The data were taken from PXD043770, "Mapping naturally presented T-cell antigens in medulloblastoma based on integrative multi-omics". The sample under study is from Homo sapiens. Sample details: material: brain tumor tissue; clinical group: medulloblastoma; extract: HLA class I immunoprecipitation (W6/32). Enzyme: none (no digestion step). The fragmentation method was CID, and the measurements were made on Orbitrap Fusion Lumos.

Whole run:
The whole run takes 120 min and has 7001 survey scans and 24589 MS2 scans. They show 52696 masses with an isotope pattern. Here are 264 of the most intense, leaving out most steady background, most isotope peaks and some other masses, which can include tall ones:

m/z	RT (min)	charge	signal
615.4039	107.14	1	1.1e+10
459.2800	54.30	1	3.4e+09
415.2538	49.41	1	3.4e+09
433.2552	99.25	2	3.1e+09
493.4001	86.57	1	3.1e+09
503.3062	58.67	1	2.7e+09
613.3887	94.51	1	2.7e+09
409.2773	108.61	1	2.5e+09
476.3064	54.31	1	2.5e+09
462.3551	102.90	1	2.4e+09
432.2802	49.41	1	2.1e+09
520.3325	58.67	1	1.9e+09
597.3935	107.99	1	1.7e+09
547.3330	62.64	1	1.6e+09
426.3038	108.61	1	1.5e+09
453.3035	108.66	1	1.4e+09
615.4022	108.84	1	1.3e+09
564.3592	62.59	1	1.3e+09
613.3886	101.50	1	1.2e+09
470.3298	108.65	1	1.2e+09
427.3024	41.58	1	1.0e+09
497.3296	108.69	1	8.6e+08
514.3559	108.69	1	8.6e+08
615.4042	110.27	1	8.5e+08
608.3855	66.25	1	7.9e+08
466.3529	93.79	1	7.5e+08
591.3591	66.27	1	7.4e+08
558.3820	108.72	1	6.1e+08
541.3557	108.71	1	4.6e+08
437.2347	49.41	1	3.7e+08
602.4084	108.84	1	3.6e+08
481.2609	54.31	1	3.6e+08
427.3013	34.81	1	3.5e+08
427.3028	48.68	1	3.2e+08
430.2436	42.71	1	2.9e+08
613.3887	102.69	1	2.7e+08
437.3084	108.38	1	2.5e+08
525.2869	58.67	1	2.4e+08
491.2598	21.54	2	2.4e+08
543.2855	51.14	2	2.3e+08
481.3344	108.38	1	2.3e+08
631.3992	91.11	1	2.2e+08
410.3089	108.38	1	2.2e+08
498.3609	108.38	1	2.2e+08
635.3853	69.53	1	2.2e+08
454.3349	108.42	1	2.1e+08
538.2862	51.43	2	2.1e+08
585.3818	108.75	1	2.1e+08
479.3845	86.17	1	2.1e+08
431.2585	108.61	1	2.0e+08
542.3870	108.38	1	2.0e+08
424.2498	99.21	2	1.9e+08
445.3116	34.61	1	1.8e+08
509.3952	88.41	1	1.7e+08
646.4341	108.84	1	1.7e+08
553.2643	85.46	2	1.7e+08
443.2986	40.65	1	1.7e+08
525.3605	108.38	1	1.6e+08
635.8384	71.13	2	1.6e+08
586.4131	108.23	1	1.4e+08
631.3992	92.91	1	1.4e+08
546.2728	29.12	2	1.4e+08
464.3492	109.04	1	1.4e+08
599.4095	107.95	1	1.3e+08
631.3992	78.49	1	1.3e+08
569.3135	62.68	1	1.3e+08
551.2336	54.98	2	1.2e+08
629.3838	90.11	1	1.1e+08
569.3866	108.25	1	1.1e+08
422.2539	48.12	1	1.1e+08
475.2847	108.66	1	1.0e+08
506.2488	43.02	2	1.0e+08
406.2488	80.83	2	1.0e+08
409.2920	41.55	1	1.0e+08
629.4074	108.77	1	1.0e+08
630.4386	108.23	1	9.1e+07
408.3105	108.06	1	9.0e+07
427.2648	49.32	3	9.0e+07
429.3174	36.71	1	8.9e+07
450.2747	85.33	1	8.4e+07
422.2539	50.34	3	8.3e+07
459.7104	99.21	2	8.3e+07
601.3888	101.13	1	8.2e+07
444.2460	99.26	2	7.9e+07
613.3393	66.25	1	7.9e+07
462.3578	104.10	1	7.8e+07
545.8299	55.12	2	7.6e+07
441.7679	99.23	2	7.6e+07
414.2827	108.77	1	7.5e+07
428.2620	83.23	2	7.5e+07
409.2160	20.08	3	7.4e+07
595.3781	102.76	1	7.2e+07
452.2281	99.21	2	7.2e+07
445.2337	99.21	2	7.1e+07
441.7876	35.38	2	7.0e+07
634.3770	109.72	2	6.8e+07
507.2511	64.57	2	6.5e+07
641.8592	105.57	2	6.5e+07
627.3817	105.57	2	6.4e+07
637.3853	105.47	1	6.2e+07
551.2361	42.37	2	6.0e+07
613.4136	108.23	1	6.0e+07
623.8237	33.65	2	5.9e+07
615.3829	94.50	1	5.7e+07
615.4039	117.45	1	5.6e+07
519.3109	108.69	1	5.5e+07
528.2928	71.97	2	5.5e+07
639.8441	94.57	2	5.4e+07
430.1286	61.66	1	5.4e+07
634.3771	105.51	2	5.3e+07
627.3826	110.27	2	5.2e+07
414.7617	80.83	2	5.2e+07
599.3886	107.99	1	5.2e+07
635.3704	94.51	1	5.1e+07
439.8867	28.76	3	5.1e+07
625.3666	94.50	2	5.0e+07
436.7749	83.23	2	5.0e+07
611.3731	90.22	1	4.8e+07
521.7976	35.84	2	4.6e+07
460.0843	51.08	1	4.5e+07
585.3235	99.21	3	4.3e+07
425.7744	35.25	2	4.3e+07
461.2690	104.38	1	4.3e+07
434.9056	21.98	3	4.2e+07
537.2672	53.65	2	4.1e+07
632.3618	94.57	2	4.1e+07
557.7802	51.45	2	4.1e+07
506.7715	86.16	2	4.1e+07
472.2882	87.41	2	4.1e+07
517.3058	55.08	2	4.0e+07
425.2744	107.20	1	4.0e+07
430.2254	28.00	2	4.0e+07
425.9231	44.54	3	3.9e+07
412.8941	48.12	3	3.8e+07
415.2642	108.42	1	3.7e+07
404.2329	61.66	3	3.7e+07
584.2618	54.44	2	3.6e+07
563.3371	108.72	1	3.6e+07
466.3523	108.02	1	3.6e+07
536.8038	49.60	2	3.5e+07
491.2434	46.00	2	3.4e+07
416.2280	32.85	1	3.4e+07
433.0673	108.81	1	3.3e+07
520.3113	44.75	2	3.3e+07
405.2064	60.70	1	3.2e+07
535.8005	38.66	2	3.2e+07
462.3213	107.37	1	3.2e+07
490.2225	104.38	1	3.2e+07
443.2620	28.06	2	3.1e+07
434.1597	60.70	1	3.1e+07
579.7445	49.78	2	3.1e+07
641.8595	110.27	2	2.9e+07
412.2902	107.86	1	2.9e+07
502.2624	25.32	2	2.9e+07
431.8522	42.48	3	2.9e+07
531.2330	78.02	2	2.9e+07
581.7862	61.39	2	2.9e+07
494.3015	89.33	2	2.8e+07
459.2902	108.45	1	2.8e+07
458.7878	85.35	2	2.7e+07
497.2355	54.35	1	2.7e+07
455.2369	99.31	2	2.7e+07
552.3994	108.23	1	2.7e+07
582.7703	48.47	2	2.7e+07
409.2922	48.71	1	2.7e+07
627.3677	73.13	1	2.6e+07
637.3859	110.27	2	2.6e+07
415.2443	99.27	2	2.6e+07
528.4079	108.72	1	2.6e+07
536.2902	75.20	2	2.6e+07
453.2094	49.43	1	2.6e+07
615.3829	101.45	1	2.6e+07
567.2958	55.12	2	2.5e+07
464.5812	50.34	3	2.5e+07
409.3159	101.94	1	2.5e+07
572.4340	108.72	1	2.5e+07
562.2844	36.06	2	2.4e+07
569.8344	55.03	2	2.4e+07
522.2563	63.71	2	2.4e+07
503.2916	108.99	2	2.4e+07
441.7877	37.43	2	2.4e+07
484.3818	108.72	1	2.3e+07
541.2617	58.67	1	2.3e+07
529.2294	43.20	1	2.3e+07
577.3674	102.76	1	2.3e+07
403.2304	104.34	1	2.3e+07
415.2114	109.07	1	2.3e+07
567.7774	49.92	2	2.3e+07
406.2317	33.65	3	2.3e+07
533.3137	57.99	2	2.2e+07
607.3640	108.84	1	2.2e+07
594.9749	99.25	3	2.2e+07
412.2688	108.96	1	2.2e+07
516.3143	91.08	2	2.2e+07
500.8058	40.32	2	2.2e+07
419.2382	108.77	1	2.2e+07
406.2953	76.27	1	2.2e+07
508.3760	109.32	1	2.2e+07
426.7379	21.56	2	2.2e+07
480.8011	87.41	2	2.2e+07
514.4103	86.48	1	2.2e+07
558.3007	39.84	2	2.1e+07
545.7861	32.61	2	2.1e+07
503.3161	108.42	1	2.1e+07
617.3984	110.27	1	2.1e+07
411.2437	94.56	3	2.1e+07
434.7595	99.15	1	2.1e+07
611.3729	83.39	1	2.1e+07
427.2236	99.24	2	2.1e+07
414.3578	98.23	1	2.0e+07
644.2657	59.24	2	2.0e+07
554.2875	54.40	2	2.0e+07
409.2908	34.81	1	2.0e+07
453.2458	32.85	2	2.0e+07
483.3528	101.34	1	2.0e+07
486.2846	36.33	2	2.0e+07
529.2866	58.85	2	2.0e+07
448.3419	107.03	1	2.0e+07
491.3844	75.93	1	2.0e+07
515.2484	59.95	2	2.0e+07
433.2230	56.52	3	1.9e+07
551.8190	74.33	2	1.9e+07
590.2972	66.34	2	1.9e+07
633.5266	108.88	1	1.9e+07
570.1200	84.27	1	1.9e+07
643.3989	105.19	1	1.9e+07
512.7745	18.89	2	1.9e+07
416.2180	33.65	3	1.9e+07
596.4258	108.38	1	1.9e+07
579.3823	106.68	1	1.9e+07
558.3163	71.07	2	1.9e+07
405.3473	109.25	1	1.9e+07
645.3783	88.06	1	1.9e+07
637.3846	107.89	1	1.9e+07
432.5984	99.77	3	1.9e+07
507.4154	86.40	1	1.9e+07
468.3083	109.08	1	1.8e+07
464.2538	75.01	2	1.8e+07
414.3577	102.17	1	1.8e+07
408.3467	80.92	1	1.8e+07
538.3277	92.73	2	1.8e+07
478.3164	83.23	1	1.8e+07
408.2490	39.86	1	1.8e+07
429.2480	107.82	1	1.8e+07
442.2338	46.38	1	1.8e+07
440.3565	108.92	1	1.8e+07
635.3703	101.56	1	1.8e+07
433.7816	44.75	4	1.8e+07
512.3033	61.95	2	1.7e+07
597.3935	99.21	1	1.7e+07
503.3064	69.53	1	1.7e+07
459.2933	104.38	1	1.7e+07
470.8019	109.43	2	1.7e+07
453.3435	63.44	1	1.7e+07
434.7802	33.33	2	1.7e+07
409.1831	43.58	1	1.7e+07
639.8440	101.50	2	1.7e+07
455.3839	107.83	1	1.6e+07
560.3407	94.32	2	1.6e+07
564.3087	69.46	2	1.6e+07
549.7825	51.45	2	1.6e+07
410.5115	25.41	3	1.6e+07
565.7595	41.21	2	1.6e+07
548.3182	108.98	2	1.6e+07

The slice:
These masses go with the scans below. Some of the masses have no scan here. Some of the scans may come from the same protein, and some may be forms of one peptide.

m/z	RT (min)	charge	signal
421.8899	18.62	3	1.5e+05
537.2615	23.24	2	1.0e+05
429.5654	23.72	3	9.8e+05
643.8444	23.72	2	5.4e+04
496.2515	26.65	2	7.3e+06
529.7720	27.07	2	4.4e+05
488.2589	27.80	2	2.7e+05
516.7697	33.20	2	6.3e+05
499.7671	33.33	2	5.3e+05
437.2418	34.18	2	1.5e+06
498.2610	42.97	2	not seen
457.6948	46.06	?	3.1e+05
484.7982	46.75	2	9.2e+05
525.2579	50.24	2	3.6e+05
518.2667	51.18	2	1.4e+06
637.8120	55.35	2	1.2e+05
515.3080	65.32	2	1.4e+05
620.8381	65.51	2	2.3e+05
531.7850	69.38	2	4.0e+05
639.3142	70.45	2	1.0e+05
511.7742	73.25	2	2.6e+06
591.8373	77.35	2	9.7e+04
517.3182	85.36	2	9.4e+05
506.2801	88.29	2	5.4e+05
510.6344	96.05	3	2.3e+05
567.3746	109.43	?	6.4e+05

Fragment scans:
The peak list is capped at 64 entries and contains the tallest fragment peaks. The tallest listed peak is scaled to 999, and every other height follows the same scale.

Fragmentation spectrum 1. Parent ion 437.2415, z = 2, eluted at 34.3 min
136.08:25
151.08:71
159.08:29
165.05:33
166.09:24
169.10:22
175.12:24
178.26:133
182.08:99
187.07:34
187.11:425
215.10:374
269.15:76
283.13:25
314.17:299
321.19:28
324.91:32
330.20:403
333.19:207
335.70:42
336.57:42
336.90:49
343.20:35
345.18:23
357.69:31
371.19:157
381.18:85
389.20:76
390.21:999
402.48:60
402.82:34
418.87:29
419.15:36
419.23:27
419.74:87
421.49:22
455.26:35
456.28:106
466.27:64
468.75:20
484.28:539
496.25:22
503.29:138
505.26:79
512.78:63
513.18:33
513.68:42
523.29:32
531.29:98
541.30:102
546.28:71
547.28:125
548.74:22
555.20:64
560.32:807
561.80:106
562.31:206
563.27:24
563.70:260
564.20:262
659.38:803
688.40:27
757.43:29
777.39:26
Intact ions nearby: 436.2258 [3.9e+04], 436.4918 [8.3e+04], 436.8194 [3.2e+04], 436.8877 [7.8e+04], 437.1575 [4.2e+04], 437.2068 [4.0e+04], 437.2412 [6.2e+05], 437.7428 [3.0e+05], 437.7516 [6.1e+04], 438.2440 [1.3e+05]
Explained peaks:
y1 175.12
y3 333.19
y4 390.21
y5 503.29
y6 560.32
y7 659.38
y7 2+ 330.20
b2 215.10
b3 314.17
b4 371.19
b5 484.28
b6 541.30
y7-H2O 2+ 321.19
b5-H2O 466.27
b6-H2O 523.29
a2 187.11
a4 343.20
a5 456.28
internal-GT 159.08
Likeliest peptide: DVVGIGGTR
How sure: 0.99
From: Dedicator of cytokinesis protein 9 (DOCK9, Q9BZ29)

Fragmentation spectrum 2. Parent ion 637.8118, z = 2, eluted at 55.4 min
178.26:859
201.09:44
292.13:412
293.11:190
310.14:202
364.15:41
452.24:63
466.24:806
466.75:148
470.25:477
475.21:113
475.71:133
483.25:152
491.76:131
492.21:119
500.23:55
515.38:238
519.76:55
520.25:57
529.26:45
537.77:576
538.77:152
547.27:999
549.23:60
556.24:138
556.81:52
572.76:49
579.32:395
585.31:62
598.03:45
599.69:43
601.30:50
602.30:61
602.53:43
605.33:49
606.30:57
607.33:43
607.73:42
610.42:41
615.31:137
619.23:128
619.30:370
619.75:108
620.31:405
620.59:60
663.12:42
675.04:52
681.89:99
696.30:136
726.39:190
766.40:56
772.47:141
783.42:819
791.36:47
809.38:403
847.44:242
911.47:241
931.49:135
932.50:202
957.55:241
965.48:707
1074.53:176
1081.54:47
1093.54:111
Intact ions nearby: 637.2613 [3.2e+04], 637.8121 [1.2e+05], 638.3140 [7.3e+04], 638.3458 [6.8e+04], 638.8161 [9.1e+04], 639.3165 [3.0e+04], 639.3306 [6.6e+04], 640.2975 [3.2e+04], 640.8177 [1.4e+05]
Explained peaks:
y2 310.14
y3 466.24
y4 579.32
y5 726.39
y6 783.42
y7 911.47
y8 1074.53
y8 2+ 537.77
b2 201.09
b3 364.15
b4 492.21
b5 549.23
b6 696.30
b7 809.38
b8 965.48
b8 2+ 483.25
b9 1093.54
b9 2+ 547.27
y2-H2O 292.13
y2-NH3 293.11
y6-NH3 766.40
y8-NH3 2+ 529.26
b7-H2O 791.36
b9-NH3 2+ 538.77
Likeliest peptide: AEYQGFLRQY
How sure: 0.99
From: Tyrosine-protein kinase Fes/Fps (FES, P07332)

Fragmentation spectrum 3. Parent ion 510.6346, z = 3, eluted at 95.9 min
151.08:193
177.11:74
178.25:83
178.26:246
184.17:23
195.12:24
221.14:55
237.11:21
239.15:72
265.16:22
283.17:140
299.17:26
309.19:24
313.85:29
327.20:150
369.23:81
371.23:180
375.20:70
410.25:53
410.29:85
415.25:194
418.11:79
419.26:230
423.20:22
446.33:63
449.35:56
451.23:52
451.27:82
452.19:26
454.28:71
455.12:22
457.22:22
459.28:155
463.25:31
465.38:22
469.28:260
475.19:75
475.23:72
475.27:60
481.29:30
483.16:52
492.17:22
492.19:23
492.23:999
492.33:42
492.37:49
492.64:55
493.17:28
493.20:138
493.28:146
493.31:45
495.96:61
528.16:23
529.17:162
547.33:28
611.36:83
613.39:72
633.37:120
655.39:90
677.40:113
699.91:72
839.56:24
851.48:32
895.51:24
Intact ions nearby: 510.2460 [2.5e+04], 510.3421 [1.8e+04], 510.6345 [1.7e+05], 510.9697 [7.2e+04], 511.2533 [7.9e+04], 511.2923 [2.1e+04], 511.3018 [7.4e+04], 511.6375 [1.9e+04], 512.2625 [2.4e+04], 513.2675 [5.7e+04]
Explained peaks: none
Likeliest peptide: unidentified

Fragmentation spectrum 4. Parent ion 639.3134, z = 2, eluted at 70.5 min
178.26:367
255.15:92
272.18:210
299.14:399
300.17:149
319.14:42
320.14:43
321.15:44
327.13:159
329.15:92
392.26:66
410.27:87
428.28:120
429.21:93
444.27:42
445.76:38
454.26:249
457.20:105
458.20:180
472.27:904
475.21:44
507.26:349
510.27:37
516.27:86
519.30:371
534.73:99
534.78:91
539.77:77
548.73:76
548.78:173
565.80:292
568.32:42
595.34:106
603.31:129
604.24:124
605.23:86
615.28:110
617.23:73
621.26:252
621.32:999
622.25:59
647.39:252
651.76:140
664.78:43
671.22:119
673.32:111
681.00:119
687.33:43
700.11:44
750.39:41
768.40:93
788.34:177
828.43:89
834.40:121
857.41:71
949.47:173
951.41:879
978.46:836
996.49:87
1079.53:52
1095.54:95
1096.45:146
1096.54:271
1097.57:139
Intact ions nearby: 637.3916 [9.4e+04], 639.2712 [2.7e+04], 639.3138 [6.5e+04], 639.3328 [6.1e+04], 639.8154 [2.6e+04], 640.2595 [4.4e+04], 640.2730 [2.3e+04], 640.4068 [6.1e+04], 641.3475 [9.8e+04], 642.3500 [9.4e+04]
Explained peaks:
y2 329.15
y5 687.33
y6 834.40
y8 978.46
b2 300.17
b8 949.47
b9 1096.54
b9 2+ 548.78
b9-NH3 1079.53
b9-H2O 2+ 539.77
a2 272.18
Likeliest peptide: WLGSFKETFY
How sure: 0.99
From: Polypeptide N-acetylgalactosaminyltransferase 15 (GALNT15, Q8N3T1)

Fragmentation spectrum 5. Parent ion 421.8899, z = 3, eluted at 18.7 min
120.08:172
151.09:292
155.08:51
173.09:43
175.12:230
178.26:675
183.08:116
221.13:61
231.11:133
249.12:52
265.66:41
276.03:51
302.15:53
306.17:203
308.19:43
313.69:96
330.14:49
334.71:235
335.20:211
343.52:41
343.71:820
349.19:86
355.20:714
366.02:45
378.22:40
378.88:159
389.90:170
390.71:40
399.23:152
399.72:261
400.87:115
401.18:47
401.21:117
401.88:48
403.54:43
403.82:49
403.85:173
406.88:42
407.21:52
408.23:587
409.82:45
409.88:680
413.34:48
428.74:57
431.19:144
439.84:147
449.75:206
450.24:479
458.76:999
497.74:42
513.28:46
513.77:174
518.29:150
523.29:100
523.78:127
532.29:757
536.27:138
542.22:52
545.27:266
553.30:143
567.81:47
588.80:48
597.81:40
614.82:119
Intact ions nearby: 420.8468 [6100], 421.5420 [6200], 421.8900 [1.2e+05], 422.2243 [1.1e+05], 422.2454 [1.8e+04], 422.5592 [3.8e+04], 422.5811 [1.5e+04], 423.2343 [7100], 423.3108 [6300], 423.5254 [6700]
Explained peaks:
y1 175.12
y5 2+ 308.19
y6 2+ 343.71
y7 2+ 408.23
y8 2+ 458.76
y8 3+ 306.17
y9 2+ 532.29
y9 3+ 355.20
y10 2+ 567.81
y10 3+ 378.88
b10 2+ 545.27
y6-NH3 2+ 335.20
y7-H2O 2+ 399.23
y7-NH3 2+ 399.72
y8-H2O 2+ 449.75
y8-NH3 2+ 450.24
y9-H2O 2+ 523.29
y9-NH3 2+ 523.78
b2-H2O 183.08
b3-H2O 330.14
b4-H2O 431.19
b10-H2O 2+ 536.27
a2 173.09
internal-FT-CO 221.13
internal-FT-H2O 231.11
internal-FT 249.12
imm. F 120.08
Likeliest peptide: EAFTEARGARR
How sure: 0.99
From: Integrin alpha-1 (ITGA1, P56199)

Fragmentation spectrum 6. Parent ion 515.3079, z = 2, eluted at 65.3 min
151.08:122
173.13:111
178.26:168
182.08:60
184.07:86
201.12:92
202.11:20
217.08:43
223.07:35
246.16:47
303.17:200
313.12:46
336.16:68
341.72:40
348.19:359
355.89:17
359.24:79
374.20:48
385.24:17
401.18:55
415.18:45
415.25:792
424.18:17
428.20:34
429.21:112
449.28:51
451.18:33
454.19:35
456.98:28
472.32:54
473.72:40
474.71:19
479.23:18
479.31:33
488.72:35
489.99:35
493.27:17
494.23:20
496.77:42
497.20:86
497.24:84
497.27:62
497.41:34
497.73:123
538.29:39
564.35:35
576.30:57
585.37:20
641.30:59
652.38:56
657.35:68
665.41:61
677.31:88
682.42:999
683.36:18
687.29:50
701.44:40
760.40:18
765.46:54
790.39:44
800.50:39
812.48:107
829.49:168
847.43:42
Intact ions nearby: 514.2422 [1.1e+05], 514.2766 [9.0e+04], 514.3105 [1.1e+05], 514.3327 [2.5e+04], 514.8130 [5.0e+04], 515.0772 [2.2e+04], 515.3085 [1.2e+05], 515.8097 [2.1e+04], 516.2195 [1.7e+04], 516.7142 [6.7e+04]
Explained peaks:
y5 585.37
y6 682.42
y6 2+ 341.72
y7 829.49
y7 2+ 415.25
b2 201.12
b3 348.19
a2 173.13
Likeliest peptide: SLFPSPILR
How sure: 0.90
From: Phospholipid-transporting ATPase VD (ATP10D, Q9P241)

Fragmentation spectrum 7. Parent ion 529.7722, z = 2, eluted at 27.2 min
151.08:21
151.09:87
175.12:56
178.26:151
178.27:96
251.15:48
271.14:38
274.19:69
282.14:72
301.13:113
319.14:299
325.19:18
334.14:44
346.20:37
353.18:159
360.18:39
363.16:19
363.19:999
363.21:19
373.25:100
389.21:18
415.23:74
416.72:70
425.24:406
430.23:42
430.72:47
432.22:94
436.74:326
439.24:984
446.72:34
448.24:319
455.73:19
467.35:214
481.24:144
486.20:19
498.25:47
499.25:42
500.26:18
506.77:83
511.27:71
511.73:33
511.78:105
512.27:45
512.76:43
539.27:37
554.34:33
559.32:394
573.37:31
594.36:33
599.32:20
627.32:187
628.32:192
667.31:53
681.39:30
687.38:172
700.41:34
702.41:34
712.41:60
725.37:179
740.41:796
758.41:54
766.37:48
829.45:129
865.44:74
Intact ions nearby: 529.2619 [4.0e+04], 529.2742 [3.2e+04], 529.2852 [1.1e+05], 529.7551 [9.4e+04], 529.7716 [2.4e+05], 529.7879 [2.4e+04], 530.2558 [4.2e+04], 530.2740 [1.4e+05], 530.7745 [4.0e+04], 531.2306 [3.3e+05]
Explained peaks:
y2 319.14
y3 432.22
y7 2+ 436.74
b6 627.32
b7 740.41
b8 2+ 439.24
y2-H2O 301.13
b8-H2O 2+ 430.23
b8-NH3 2+ 430.72
a6 599.32
a7 712.41
Likeliest peptide: GENRAVIHY
How sure: 0.99
From: Actin-related protein 2/3 complex subunit 2 (ARPC2, O15144)

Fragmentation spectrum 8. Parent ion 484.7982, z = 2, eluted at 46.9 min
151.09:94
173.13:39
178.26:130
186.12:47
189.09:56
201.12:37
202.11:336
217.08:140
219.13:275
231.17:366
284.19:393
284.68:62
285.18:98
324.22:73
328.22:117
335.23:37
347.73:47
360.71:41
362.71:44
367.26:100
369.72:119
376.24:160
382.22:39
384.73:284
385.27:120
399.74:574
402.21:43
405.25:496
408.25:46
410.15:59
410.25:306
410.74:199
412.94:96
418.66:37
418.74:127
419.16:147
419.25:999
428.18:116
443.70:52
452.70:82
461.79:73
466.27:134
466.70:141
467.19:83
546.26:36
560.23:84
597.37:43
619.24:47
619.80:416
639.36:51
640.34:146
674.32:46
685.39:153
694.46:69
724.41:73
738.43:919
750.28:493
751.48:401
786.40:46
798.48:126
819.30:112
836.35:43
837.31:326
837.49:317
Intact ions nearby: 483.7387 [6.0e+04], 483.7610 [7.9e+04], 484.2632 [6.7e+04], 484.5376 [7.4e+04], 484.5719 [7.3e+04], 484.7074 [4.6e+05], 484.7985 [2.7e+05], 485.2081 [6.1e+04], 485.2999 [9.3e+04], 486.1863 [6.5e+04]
Explained peaks:
y2 231.17
y7 798.48
y7 2+ 399.74
b6 639.36
b7 738.43
b7 2+ 369.72
b8 837.49
b8 2+ 419.25
b7-H2O 2+ 360.71
b8-H2O 2+ 410.25
b8-NH3 2+ 410.74
Likeliest peptide: GLPRNTVVL
How sure: 0.90
From: Stomatin-like protein 2, mitochondrial (STOML2, Q9UJZ1)
Likely also present: SEGPLRPVL (2+), giving b2 217.08, y3 328.22, b6 640.34, y6 694.46, y7 751.48

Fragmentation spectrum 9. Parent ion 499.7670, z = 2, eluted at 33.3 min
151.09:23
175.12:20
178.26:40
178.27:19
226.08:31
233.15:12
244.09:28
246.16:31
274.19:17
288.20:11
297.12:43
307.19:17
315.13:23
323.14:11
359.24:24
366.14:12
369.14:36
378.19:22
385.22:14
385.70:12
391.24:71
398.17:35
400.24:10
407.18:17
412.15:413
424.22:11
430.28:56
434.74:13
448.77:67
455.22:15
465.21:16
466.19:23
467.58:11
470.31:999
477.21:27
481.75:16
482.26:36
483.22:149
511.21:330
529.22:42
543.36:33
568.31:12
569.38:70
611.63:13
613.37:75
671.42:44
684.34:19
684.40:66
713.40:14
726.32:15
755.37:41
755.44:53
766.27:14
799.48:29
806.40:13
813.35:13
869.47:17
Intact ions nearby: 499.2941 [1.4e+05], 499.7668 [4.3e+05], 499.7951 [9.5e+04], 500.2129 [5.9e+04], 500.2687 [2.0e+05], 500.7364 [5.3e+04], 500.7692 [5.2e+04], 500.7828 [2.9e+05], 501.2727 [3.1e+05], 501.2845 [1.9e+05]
Explained peaks:
y1 175.12
y2 274.19
y4 470.31
y5 569.38
y6 684.40
y7 755.44
b2 244.09
b3 315.13
b5 529.22
b2-H2O 226.08
b3-H2O 297.12
b4-H2O 412.15
b5-H2O 511.21
b8-H2O 806.40
Likeliest peptide: ENADVPVVR
How sure: 0.99
From: KH domain-containing, RNA-binding, signal transduction-associated protein 3 (KHDRBS3, O75525)

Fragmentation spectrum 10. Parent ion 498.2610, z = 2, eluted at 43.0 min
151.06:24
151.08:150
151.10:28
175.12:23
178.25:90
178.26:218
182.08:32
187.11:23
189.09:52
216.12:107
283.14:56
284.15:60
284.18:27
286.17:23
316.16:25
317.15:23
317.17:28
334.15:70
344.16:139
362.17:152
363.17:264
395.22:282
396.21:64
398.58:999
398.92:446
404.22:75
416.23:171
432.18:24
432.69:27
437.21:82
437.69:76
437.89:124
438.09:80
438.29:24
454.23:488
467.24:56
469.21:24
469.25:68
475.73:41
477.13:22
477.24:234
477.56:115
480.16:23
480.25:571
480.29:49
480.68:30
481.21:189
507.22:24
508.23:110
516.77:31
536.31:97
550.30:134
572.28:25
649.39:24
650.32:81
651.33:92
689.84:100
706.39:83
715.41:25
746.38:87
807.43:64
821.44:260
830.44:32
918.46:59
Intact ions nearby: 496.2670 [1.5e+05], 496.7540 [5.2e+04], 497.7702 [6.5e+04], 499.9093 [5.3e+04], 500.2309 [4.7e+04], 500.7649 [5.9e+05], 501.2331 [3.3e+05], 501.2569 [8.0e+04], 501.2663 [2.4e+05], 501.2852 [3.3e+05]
Explained peaks:
y3 437.21
y4 550.30
y6 706.39
y7 807.43
y7 2+ 404.22
b2 189.09
b7 715.41
b8 830.44
y7-H2O 2+ 395.22
Likeliest peptide: TSTGVIRDF
How sure: 0.90
From: Transmembrane protein 222 (TMEM222, Q9H0R3)

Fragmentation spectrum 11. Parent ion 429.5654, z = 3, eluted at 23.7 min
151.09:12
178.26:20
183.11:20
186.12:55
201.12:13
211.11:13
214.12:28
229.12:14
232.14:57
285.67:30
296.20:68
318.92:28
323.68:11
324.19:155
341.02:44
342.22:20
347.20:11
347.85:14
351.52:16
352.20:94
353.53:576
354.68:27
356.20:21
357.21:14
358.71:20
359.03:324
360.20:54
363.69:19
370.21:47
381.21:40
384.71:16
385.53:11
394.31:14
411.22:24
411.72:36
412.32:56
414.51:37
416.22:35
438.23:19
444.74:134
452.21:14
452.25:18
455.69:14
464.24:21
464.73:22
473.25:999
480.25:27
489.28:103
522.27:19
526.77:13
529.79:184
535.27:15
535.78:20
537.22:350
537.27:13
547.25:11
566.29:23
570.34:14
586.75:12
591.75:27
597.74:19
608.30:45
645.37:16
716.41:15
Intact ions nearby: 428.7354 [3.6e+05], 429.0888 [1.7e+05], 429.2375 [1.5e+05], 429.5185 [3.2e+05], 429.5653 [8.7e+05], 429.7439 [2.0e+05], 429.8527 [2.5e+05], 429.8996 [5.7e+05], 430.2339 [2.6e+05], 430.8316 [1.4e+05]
Explained peaks:
y5 2+ 323.68
y6 2+ 352.20
y7 2+ 416.22
y8 2+ 444.74
y9 2+ 473.25
y10 2+ 529.79
y10 3+ 353.53
b2 229.12
y9-H2O 2+ 464.24
y9-NH3 2+ 464.73
b2-H2O 211.11
b3-H2O 324.19
b4-H2O 381.21
b5-H2O 438.23
b6-H2O 566.29
a2 201.12
Likeliest peptide: EVIGGQGSRVER
How sure: 0.99
From: Copine-9 (CPNE9, Q8IYJ1)

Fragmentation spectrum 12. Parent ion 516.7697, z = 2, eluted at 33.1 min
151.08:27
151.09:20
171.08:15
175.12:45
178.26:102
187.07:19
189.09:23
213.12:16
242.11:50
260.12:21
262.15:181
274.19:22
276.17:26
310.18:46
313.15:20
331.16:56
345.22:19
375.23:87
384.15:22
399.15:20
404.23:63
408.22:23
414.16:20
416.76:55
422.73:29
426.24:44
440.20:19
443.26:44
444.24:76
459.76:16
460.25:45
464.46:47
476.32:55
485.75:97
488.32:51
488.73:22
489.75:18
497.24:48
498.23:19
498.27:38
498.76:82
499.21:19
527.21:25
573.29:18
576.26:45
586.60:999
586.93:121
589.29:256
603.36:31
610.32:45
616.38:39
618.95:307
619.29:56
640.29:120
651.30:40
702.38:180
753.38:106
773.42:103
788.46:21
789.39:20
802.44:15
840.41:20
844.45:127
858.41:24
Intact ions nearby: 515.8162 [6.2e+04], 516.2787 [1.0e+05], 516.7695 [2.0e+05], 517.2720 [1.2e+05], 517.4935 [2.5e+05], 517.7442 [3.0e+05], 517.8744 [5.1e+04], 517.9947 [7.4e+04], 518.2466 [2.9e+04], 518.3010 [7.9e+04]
Explained peaks:
y1 175.12
y2 274.19
y3 345.22
y4 460.25
y5 589.29
y6 702.38
y7 773.42
y8 844.45
y8 2+ 422.73
b2 189.09
b3 260.12
b4 331.16
b5 444.24
b6 573.29
b9 858.41
b2-H2O 171.08
b3-H2O 242.11
b4-H2O 313.15
b5-H2O 426.24
b9-H2O 840.41
Likeliest peptide: TSAAIEDAVR
How sure: 0.99
From: Huntingtin-interacting protein 1-related protein (HIP1R, O75146)

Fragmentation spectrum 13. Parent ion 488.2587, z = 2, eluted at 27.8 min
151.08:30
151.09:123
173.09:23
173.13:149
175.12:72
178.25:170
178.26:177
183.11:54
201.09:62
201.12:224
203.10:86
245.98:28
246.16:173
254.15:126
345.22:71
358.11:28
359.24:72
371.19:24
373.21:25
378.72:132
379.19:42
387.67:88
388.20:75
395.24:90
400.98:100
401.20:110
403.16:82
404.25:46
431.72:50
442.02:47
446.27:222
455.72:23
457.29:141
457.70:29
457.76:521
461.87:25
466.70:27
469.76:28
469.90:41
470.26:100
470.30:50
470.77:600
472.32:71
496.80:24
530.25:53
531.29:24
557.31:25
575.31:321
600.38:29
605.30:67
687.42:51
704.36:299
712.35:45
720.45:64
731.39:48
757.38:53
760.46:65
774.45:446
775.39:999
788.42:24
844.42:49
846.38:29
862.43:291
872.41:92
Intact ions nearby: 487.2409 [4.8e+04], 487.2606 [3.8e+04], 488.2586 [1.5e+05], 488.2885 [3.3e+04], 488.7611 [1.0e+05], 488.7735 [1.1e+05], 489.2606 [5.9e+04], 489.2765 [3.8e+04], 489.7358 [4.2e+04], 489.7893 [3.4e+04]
Explained peaks:
y1 175.12
y2 246.16
y3 345.22
y4 446.27
y5 575.31
y6 704.36
y7 775.39
y7 2+ 388.20
y8 862.43
y8 2+ 431.72
b2 201.12
b4 401.20
b5 530.25
y5-H2O 557.31
y7-H2O 757.38
y7-H2O 2+ 379.19
y8-H2O 844.42
b2-H2O 183.11
b3-H2O 254.15
b7-H2O 712.35
a2 173.13
a4 373.21
internal-AE-CO 173.09
internal-AE 201.09
Likeliest peptide: ISAEETVAR
How sure: 0.99
From: Proline-rich protein 36 (PRR36, Q9H6K5)
Likely also present: TTSSQILAR (2+), giving b2 203.10, y3 359.24, y4 472.32, y5 600.38, y6 687.42, b7 731.39, y7 774.45

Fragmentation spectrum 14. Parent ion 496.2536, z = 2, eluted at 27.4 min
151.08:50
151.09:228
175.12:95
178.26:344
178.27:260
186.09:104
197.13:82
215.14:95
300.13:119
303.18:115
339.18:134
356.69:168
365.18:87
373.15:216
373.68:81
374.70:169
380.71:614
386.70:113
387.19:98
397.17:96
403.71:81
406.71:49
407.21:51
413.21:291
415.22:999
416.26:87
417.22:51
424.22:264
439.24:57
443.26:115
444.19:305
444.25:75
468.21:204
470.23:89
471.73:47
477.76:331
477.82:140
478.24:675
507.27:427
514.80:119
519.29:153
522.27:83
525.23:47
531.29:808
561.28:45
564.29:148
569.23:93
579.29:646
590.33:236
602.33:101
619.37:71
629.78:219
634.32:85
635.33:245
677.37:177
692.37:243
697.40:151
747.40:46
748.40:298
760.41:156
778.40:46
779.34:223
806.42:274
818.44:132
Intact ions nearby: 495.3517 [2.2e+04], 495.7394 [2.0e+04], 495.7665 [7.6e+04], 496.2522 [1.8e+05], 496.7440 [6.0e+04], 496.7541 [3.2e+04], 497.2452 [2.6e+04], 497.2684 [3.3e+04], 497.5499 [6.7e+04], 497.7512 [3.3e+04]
Explained peaks:
y1 175.12
y4 522.27
y5 579.29
y6 692.37
y7 806.42
y7 2+ 403.71
y8 2+ 439.24
b2 186.09
b3 300.13
b4 413.21
y5-H2O 561.28
Likeliest peptide: NANLGTVM[Oxidation]R
How sure: 0.99
From: Nicotinamide/nicotinic acid mononucleotide adenylyltransferase 2 (NMNAT2, Q9BZQ4)

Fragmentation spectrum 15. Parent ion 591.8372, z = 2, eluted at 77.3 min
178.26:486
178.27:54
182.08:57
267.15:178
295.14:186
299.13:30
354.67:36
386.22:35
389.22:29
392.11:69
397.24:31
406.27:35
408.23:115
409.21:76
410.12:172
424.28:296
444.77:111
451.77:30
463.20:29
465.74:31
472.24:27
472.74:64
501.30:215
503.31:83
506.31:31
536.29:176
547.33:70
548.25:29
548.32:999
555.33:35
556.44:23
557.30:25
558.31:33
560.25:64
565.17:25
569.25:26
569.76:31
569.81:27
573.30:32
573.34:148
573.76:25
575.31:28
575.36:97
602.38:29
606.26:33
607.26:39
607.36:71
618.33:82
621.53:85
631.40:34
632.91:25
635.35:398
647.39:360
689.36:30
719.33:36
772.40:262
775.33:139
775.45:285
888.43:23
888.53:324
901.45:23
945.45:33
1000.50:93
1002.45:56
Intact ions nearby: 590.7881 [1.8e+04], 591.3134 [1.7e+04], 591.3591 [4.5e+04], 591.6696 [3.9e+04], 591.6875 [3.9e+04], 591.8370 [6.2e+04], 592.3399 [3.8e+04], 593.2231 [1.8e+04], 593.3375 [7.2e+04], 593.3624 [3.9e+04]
Explained peaks:
y1 182.08
y4 548.32
y5 647.39
y6 775.45
y7 888.53
y7 2+ 444.77
b2 295.14
b3 408.23
b4 536.29
b5 635.35
b8 2+ 501.30
b5-NH3 618.33
a2 267.15
a5 607.36
internal-FLQ 389.22
Likeliest peptide: FFLQVPLRY
How sure: 0.99
From: UV radiation resistance-associated gene protein (UVRAG, Q9P2Y5)

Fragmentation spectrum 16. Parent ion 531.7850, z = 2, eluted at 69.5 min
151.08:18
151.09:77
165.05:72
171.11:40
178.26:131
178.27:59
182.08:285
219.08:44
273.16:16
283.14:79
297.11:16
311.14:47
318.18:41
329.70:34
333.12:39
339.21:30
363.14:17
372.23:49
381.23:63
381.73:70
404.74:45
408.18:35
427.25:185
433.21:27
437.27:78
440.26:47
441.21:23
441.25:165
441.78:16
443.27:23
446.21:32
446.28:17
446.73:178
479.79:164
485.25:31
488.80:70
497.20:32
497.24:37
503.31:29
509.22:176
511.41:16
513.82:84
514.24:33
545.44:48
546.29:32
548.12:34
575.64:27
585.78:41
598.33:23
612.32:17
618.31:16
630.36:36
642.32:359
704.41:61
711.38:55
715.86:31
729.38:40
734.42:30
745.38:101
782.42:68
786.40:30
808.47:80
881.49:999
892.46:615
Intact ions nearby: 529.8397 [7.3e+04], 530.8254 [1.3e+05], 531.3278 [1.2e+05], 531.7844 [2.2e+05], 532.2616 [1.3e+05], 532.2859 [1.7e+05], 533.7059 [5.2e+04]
Explained peaks:
y1 182.08
y5 630.36
y6 745.38
y7 892.46
y7 2+ 446.73
b2 171.11
b3 318.18
b4 433.21
b5 546.29
b7 782.42
b8 881.49
b8 2+ 441.25
Likeliest peptide: AVFDIHVVY
How sure: 0.99
From: Receptor-type tyrosine-protein phosphatase eta (PTPRJ, Q12913)

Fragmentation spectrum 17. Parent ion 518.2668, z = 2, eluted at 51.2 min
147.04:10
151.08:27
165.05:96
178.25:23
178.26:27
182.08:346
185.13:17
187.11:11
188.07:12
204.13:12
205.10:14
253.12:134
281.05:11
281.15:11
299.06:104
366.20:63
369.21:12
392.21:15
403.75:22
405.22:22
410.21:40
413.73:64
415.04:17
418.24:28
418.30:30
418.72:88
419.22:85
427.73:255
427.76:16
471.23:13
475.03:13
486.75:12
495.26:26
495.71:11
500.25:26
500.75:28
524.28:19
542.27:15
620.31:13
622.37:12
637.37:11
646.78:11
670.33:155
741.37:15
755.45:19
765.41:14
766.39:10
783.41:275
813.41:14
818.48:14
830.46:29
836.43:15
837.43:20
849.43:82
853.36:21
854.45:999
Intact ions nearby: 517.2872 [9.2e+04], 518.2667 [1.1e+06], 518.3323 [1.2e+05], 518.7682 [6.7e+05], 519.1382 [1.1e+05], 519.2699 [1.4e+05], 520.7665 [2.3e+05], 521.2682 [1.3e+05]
Explained peaks:
y1 182.08
y2 253.12
y3 366.20
y7 849.43
b2 187.11
b4 471.23
b5 542.27
b6 670.33
b7 783.41
b7 2+ 392.21
b8 854.45
b8 2+ 427.73
b7-H2O 765.41
b7-NH3 766.39
b8-H2O 836.43
b8-NH3 837.43
b8-H2O 2+ 418.72
b8-NH3 2+ 419.22
internal-LA 185.13
Likeliest peptide: SVFHAQLAY
How sure: 0.99
From: Serine/threonine-protein phosphatase 2A 56 kDa regulatory subunit beta isoform (PPP2R5B, Q15173)

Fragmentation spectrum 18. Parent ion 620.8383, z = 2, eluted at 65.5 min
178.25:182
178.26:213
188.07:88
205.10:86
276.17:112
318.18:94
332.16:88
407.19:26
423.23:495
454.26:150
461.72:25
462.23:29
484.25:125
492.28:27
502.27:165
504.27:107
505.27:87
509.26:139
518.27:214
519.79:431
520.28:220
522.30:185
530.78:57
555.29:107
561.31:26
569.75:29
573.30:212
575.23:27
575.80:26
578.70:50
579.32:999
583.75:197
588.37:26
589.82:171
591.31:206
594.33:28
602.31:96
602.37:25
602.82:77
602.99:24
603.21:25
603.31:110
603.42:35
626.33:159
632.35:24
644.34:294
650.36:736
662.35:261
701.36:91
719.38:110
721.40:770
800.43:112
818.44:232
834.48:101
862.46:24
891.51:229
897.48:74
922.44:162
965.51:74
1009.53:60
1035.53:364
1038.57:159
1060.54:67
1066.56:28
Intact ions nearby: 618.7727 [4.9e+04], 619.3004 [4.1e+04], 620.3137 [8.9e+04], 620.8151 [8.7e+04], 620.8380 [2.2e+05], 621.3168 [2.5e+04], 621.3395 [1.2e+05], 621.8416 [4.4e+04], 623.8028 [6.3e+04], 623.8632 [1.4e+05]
Explained peaks:
y2 276.17
y3 423.23
y4 522.30
y5 579.32
y6 650.36
y7 721.40
y8 834.48
y9 891.51
y10 1038.57
y10 2+ 519.79
b4 407.19
b6 591.31
b7 662.35
b8 719.38
b9 818.44
b10 965.51
b11 1066.56
y5-H2O 561.31
y6-H2O 632.35
b3-H2O 332.16
b5-H2O 502.27
b6-H2O 573.30
b7-H2O 644.34
b8-H2O 701.36
b9-H2O 800.43
Likeliest peptide: TTFGLAAGVFTR
How sure: 0.99
From: 4-trimethylaminobutyraldehyde dehydrogenase (ALDH9A1, P49189)
Likely also present: TEFQM[Oxidation]RLLW (2+), giving y1 205.10, y2 318.18, y6 862.46, b7 922.44, y7 1009.53, b8 1035.53

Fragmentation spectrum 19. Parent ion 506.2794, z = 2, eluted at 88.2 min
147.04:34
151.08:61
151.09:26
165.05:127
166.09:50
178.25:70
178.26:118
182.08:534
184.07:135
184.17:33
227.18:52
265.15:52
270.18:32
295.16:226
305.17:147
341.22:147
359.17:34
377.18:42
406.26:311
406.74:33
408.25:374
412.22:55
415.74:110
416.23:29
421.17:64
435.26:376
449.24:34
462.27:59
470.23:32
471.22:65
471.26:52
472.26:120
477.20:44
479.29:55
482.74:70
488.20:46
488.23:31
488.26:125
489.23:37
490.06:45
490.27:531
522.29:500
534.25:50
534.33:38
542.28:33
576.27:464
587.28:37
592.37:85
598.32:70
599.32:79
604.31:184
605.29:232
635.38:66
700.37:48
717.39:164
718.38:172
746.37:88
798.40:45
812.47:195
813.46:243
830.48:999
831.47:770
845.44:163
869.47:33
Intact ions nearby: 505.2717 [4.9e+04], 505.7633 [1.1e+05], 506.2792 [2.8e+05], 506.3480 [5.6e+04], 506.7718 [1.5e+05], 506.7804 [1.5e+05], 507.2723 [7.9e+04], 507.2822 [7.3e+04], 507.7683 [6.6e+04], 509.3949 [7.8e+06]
Explained peaks:
y1 182.08
y2 295.16
y3 408.25
y4 522.29
y5 635.38
y7 869.47
b4 377.18
b5 490.27
b6 604.31
b7 717.39
b8 830.48
b4-H2O 359.17
b5-H2O 472.26
b6-NH3 587.28
b7-NH3 700.37
b8-H2O 812.47
b8-NH3 813.46
a5 462.27
internal-LL 227.18
internal-INL 341.22
Likeliest peptide: AASFINLLY
How sure: 0.99
From: Cytosolic purine 5'-nucleotidase (NT5C2, P49902)

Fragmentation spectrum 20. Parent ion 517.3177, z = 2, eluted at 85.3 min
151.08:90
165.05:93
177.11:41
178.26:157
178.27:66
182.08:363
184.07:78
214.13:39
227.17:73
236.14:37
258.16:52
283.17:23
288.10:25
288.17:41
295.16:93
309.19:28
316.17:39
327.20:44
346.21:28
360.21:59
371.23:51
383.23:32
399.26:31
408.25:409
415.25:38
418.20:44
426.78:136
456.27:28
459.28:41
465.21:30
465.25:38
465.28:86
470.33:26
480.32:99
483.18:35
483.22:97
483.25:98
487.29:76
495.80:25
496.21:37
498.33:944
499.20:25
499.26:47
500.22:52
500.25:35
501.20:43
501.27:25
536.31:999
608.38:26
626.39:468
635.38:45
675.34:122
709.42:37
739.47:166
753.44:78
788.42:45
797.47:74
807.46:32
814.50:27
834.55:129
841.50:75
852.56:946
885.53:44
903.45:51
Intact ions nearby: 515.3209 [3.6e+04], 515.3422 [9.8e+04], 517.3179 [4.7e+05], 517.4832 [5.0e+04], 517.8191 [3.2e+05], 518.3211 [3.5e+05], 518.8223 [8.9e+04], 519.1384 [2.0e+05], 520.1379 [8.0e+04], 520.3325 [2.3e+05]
Explained peaks:
y1 182.08
y2 295.16
y3 408.25
y4 536.31
y5 635.38
y7 807.46
b2 227.17
b4 399.26
b5 498.33
b6 626.39
b7 739.47
b8 852.56
b5-H2O 480.32
b6-H2O 608.38
b8-H2O 834.55
a5 470.33
Likeliest peptide: LLTAVQLLY
How sure: 0.99
From: Nucleolar pre-ribosomal-associated protein 1 (URB1, O60287)

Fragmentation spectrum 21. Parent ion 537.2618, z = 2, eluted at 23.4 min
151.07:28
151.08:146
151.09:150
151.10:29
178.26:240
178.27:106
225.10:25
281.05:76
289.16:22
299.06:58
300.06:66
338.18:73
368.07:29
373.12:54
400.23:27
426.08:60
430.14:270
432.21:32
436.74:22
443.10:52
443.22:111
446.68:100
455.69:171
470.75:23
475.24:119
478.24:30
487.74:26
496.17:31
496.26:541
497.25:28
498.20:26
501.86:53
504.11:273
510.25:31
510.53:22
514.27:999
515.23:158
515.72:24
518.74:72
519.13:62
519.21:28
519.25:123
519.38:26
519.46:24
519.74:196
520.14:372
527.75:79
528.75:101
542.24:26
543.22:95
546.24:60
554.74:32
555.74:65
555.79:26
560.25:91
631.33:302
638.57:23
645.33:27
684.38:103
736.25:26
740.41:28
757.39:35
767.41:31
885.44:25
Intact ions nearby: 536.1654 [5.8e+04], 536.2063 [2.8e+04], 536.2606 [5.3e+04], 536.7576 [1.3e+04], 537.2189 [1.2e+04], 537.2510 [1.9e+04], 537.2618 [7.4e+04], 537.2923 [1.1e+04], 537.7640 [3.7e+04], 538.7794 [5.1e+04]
Explained peaks:
y2 289.16
y4 514.27
y6 684.38
b5 560.25
y4-NH3 497.25
y7-CH4SO 767.41
b2-H2O 225.10
b3-NH3 373.12
b4-NH3 430.14
b5-H2O 542.24
b5-NH3 543.22
parent-NH3 2+ 528.75
Likeliest peptide: QNM[Oxidation]GLPQNR
How sure: 0.90
From: UDP-N-acetylglucosamine--peptide N-acetylglucosaminyltransferase 110 kDa subunit (OGT, O15294)

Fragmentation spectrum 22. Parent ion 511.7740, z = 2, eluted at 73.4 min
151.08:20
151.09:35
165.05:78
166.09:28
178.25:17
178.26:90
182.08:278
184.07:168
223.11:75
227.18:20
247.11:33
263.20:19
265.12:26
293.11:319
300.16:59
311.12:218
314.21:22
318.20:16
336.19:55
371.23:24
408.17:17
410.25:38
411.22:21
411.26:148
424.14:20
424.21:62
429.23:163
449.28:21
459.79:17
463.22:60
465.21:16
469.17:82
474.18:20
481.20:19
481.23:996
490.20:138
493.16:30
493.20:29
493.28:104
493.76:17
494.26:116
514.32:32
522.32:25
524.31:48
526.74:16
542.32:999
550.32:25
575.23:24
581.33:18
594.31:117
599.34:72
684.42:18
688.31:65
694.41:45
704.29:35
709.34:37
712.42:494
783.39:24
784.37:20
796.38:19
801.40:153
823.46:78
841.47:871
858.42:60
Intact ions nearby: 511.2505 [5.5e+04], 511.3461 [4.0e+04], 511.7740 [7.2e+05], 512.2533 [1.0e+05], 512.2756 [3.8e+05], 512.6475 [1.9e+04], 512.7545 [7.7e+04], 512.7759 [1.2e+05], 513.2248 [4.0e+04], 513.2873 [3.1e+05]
Explained peaks:
y1 182.08
y2 311.12
y3 424.21
y4 481.23
y5 594.31
y6 709.34
y7 796.38
b2 227.18
b3 314.21
b4 429.23
b5 542.32
b6 599.34
b7 712.42
b8 841.47
y2-H2O 293.11
y4-H2O 463.22
b4-H2O 411.22
b5-H2O 524.31
b6-H2O 581.33
b7-H2O 694.41
b8-H2O 823.46
a5 514.32
a7 684.42
internal-GLE 300.16
Likeliest peptide: ILSDIGLEY
How sure: 0.99
From: Activity-dependent neuroprotector homeobox protein (ADNP, Q9H2P0)

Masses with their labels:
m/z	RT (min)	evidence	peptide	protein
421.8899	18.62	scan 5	EAFTEARGARR	ITGA1
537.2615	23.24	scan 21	QNM[Oxidation]GLPQNR	OGT
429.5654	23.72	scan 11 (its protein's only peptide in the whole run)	EVIGGQGSRVER	CPNE9 (rests on one peptide)
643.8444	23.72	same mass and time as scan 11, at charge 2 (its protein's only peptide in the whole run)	EVIGGQGSRVER	CPNE9 (rests on one peptide)
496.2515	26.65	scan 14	NANLGTVM[Oxidation]R	NMNAT2
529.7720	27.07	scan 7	GENRAVIHY	ARPC2
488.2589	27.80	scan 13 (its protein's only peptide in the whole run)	ISAEETVAR	PRR36 (rests on one peptide)
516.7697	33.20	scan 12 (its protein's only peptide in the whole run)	TSAAIEDAVR	HIP1R (rests on one peptide)
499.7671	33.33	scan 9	ENADVPVVR	KHDRBS3
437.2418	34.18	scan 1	DVVGIGGTR	DOCK9
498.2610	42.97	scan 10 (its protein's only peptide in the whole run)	TSTGVIRDF	TMEM222 (rests on one peptide)
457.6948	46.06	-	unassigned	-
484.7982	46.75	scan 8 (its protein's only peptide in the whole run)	GLPRNTVVL	STOML2 (rests on one peptide)
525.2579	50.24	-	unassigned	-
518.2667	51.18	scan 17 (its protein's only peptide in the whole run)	SVFHAQLAY	PPP2R5B (rests on one peptide)
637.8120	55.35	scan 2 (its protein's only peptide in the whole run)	AEYQGFLRQY	FES (rests on one peptide)
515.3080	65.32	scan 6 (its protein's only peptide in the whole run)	SLFPSPILR	ATP10D (rests on one peptide)
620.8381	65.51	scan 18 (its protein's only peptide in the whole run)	TTFGLAAGVFTR	ALDH9A1 (rests on one peptide)
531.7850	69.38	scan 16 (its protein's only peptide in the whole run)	AVFDIHVVY	PTPRJ (rests on one peptide)
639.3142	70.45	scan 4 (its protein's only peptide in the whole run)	WLGSFKETFY	GALNT15 (rests on one peptide)
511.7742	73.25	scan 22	ILSDIGLEY	ADNP
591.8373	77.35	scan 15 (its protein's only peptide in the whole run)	FFLQVPLRY	UVRAG (rests on one peptide)
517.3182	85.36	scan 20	LLTAVQLLY	URB1
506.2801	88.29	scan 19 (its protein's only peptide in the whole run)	AASFINLLY	NT5C2 (rests on one peptide)
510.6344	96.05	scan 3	unassigned	-
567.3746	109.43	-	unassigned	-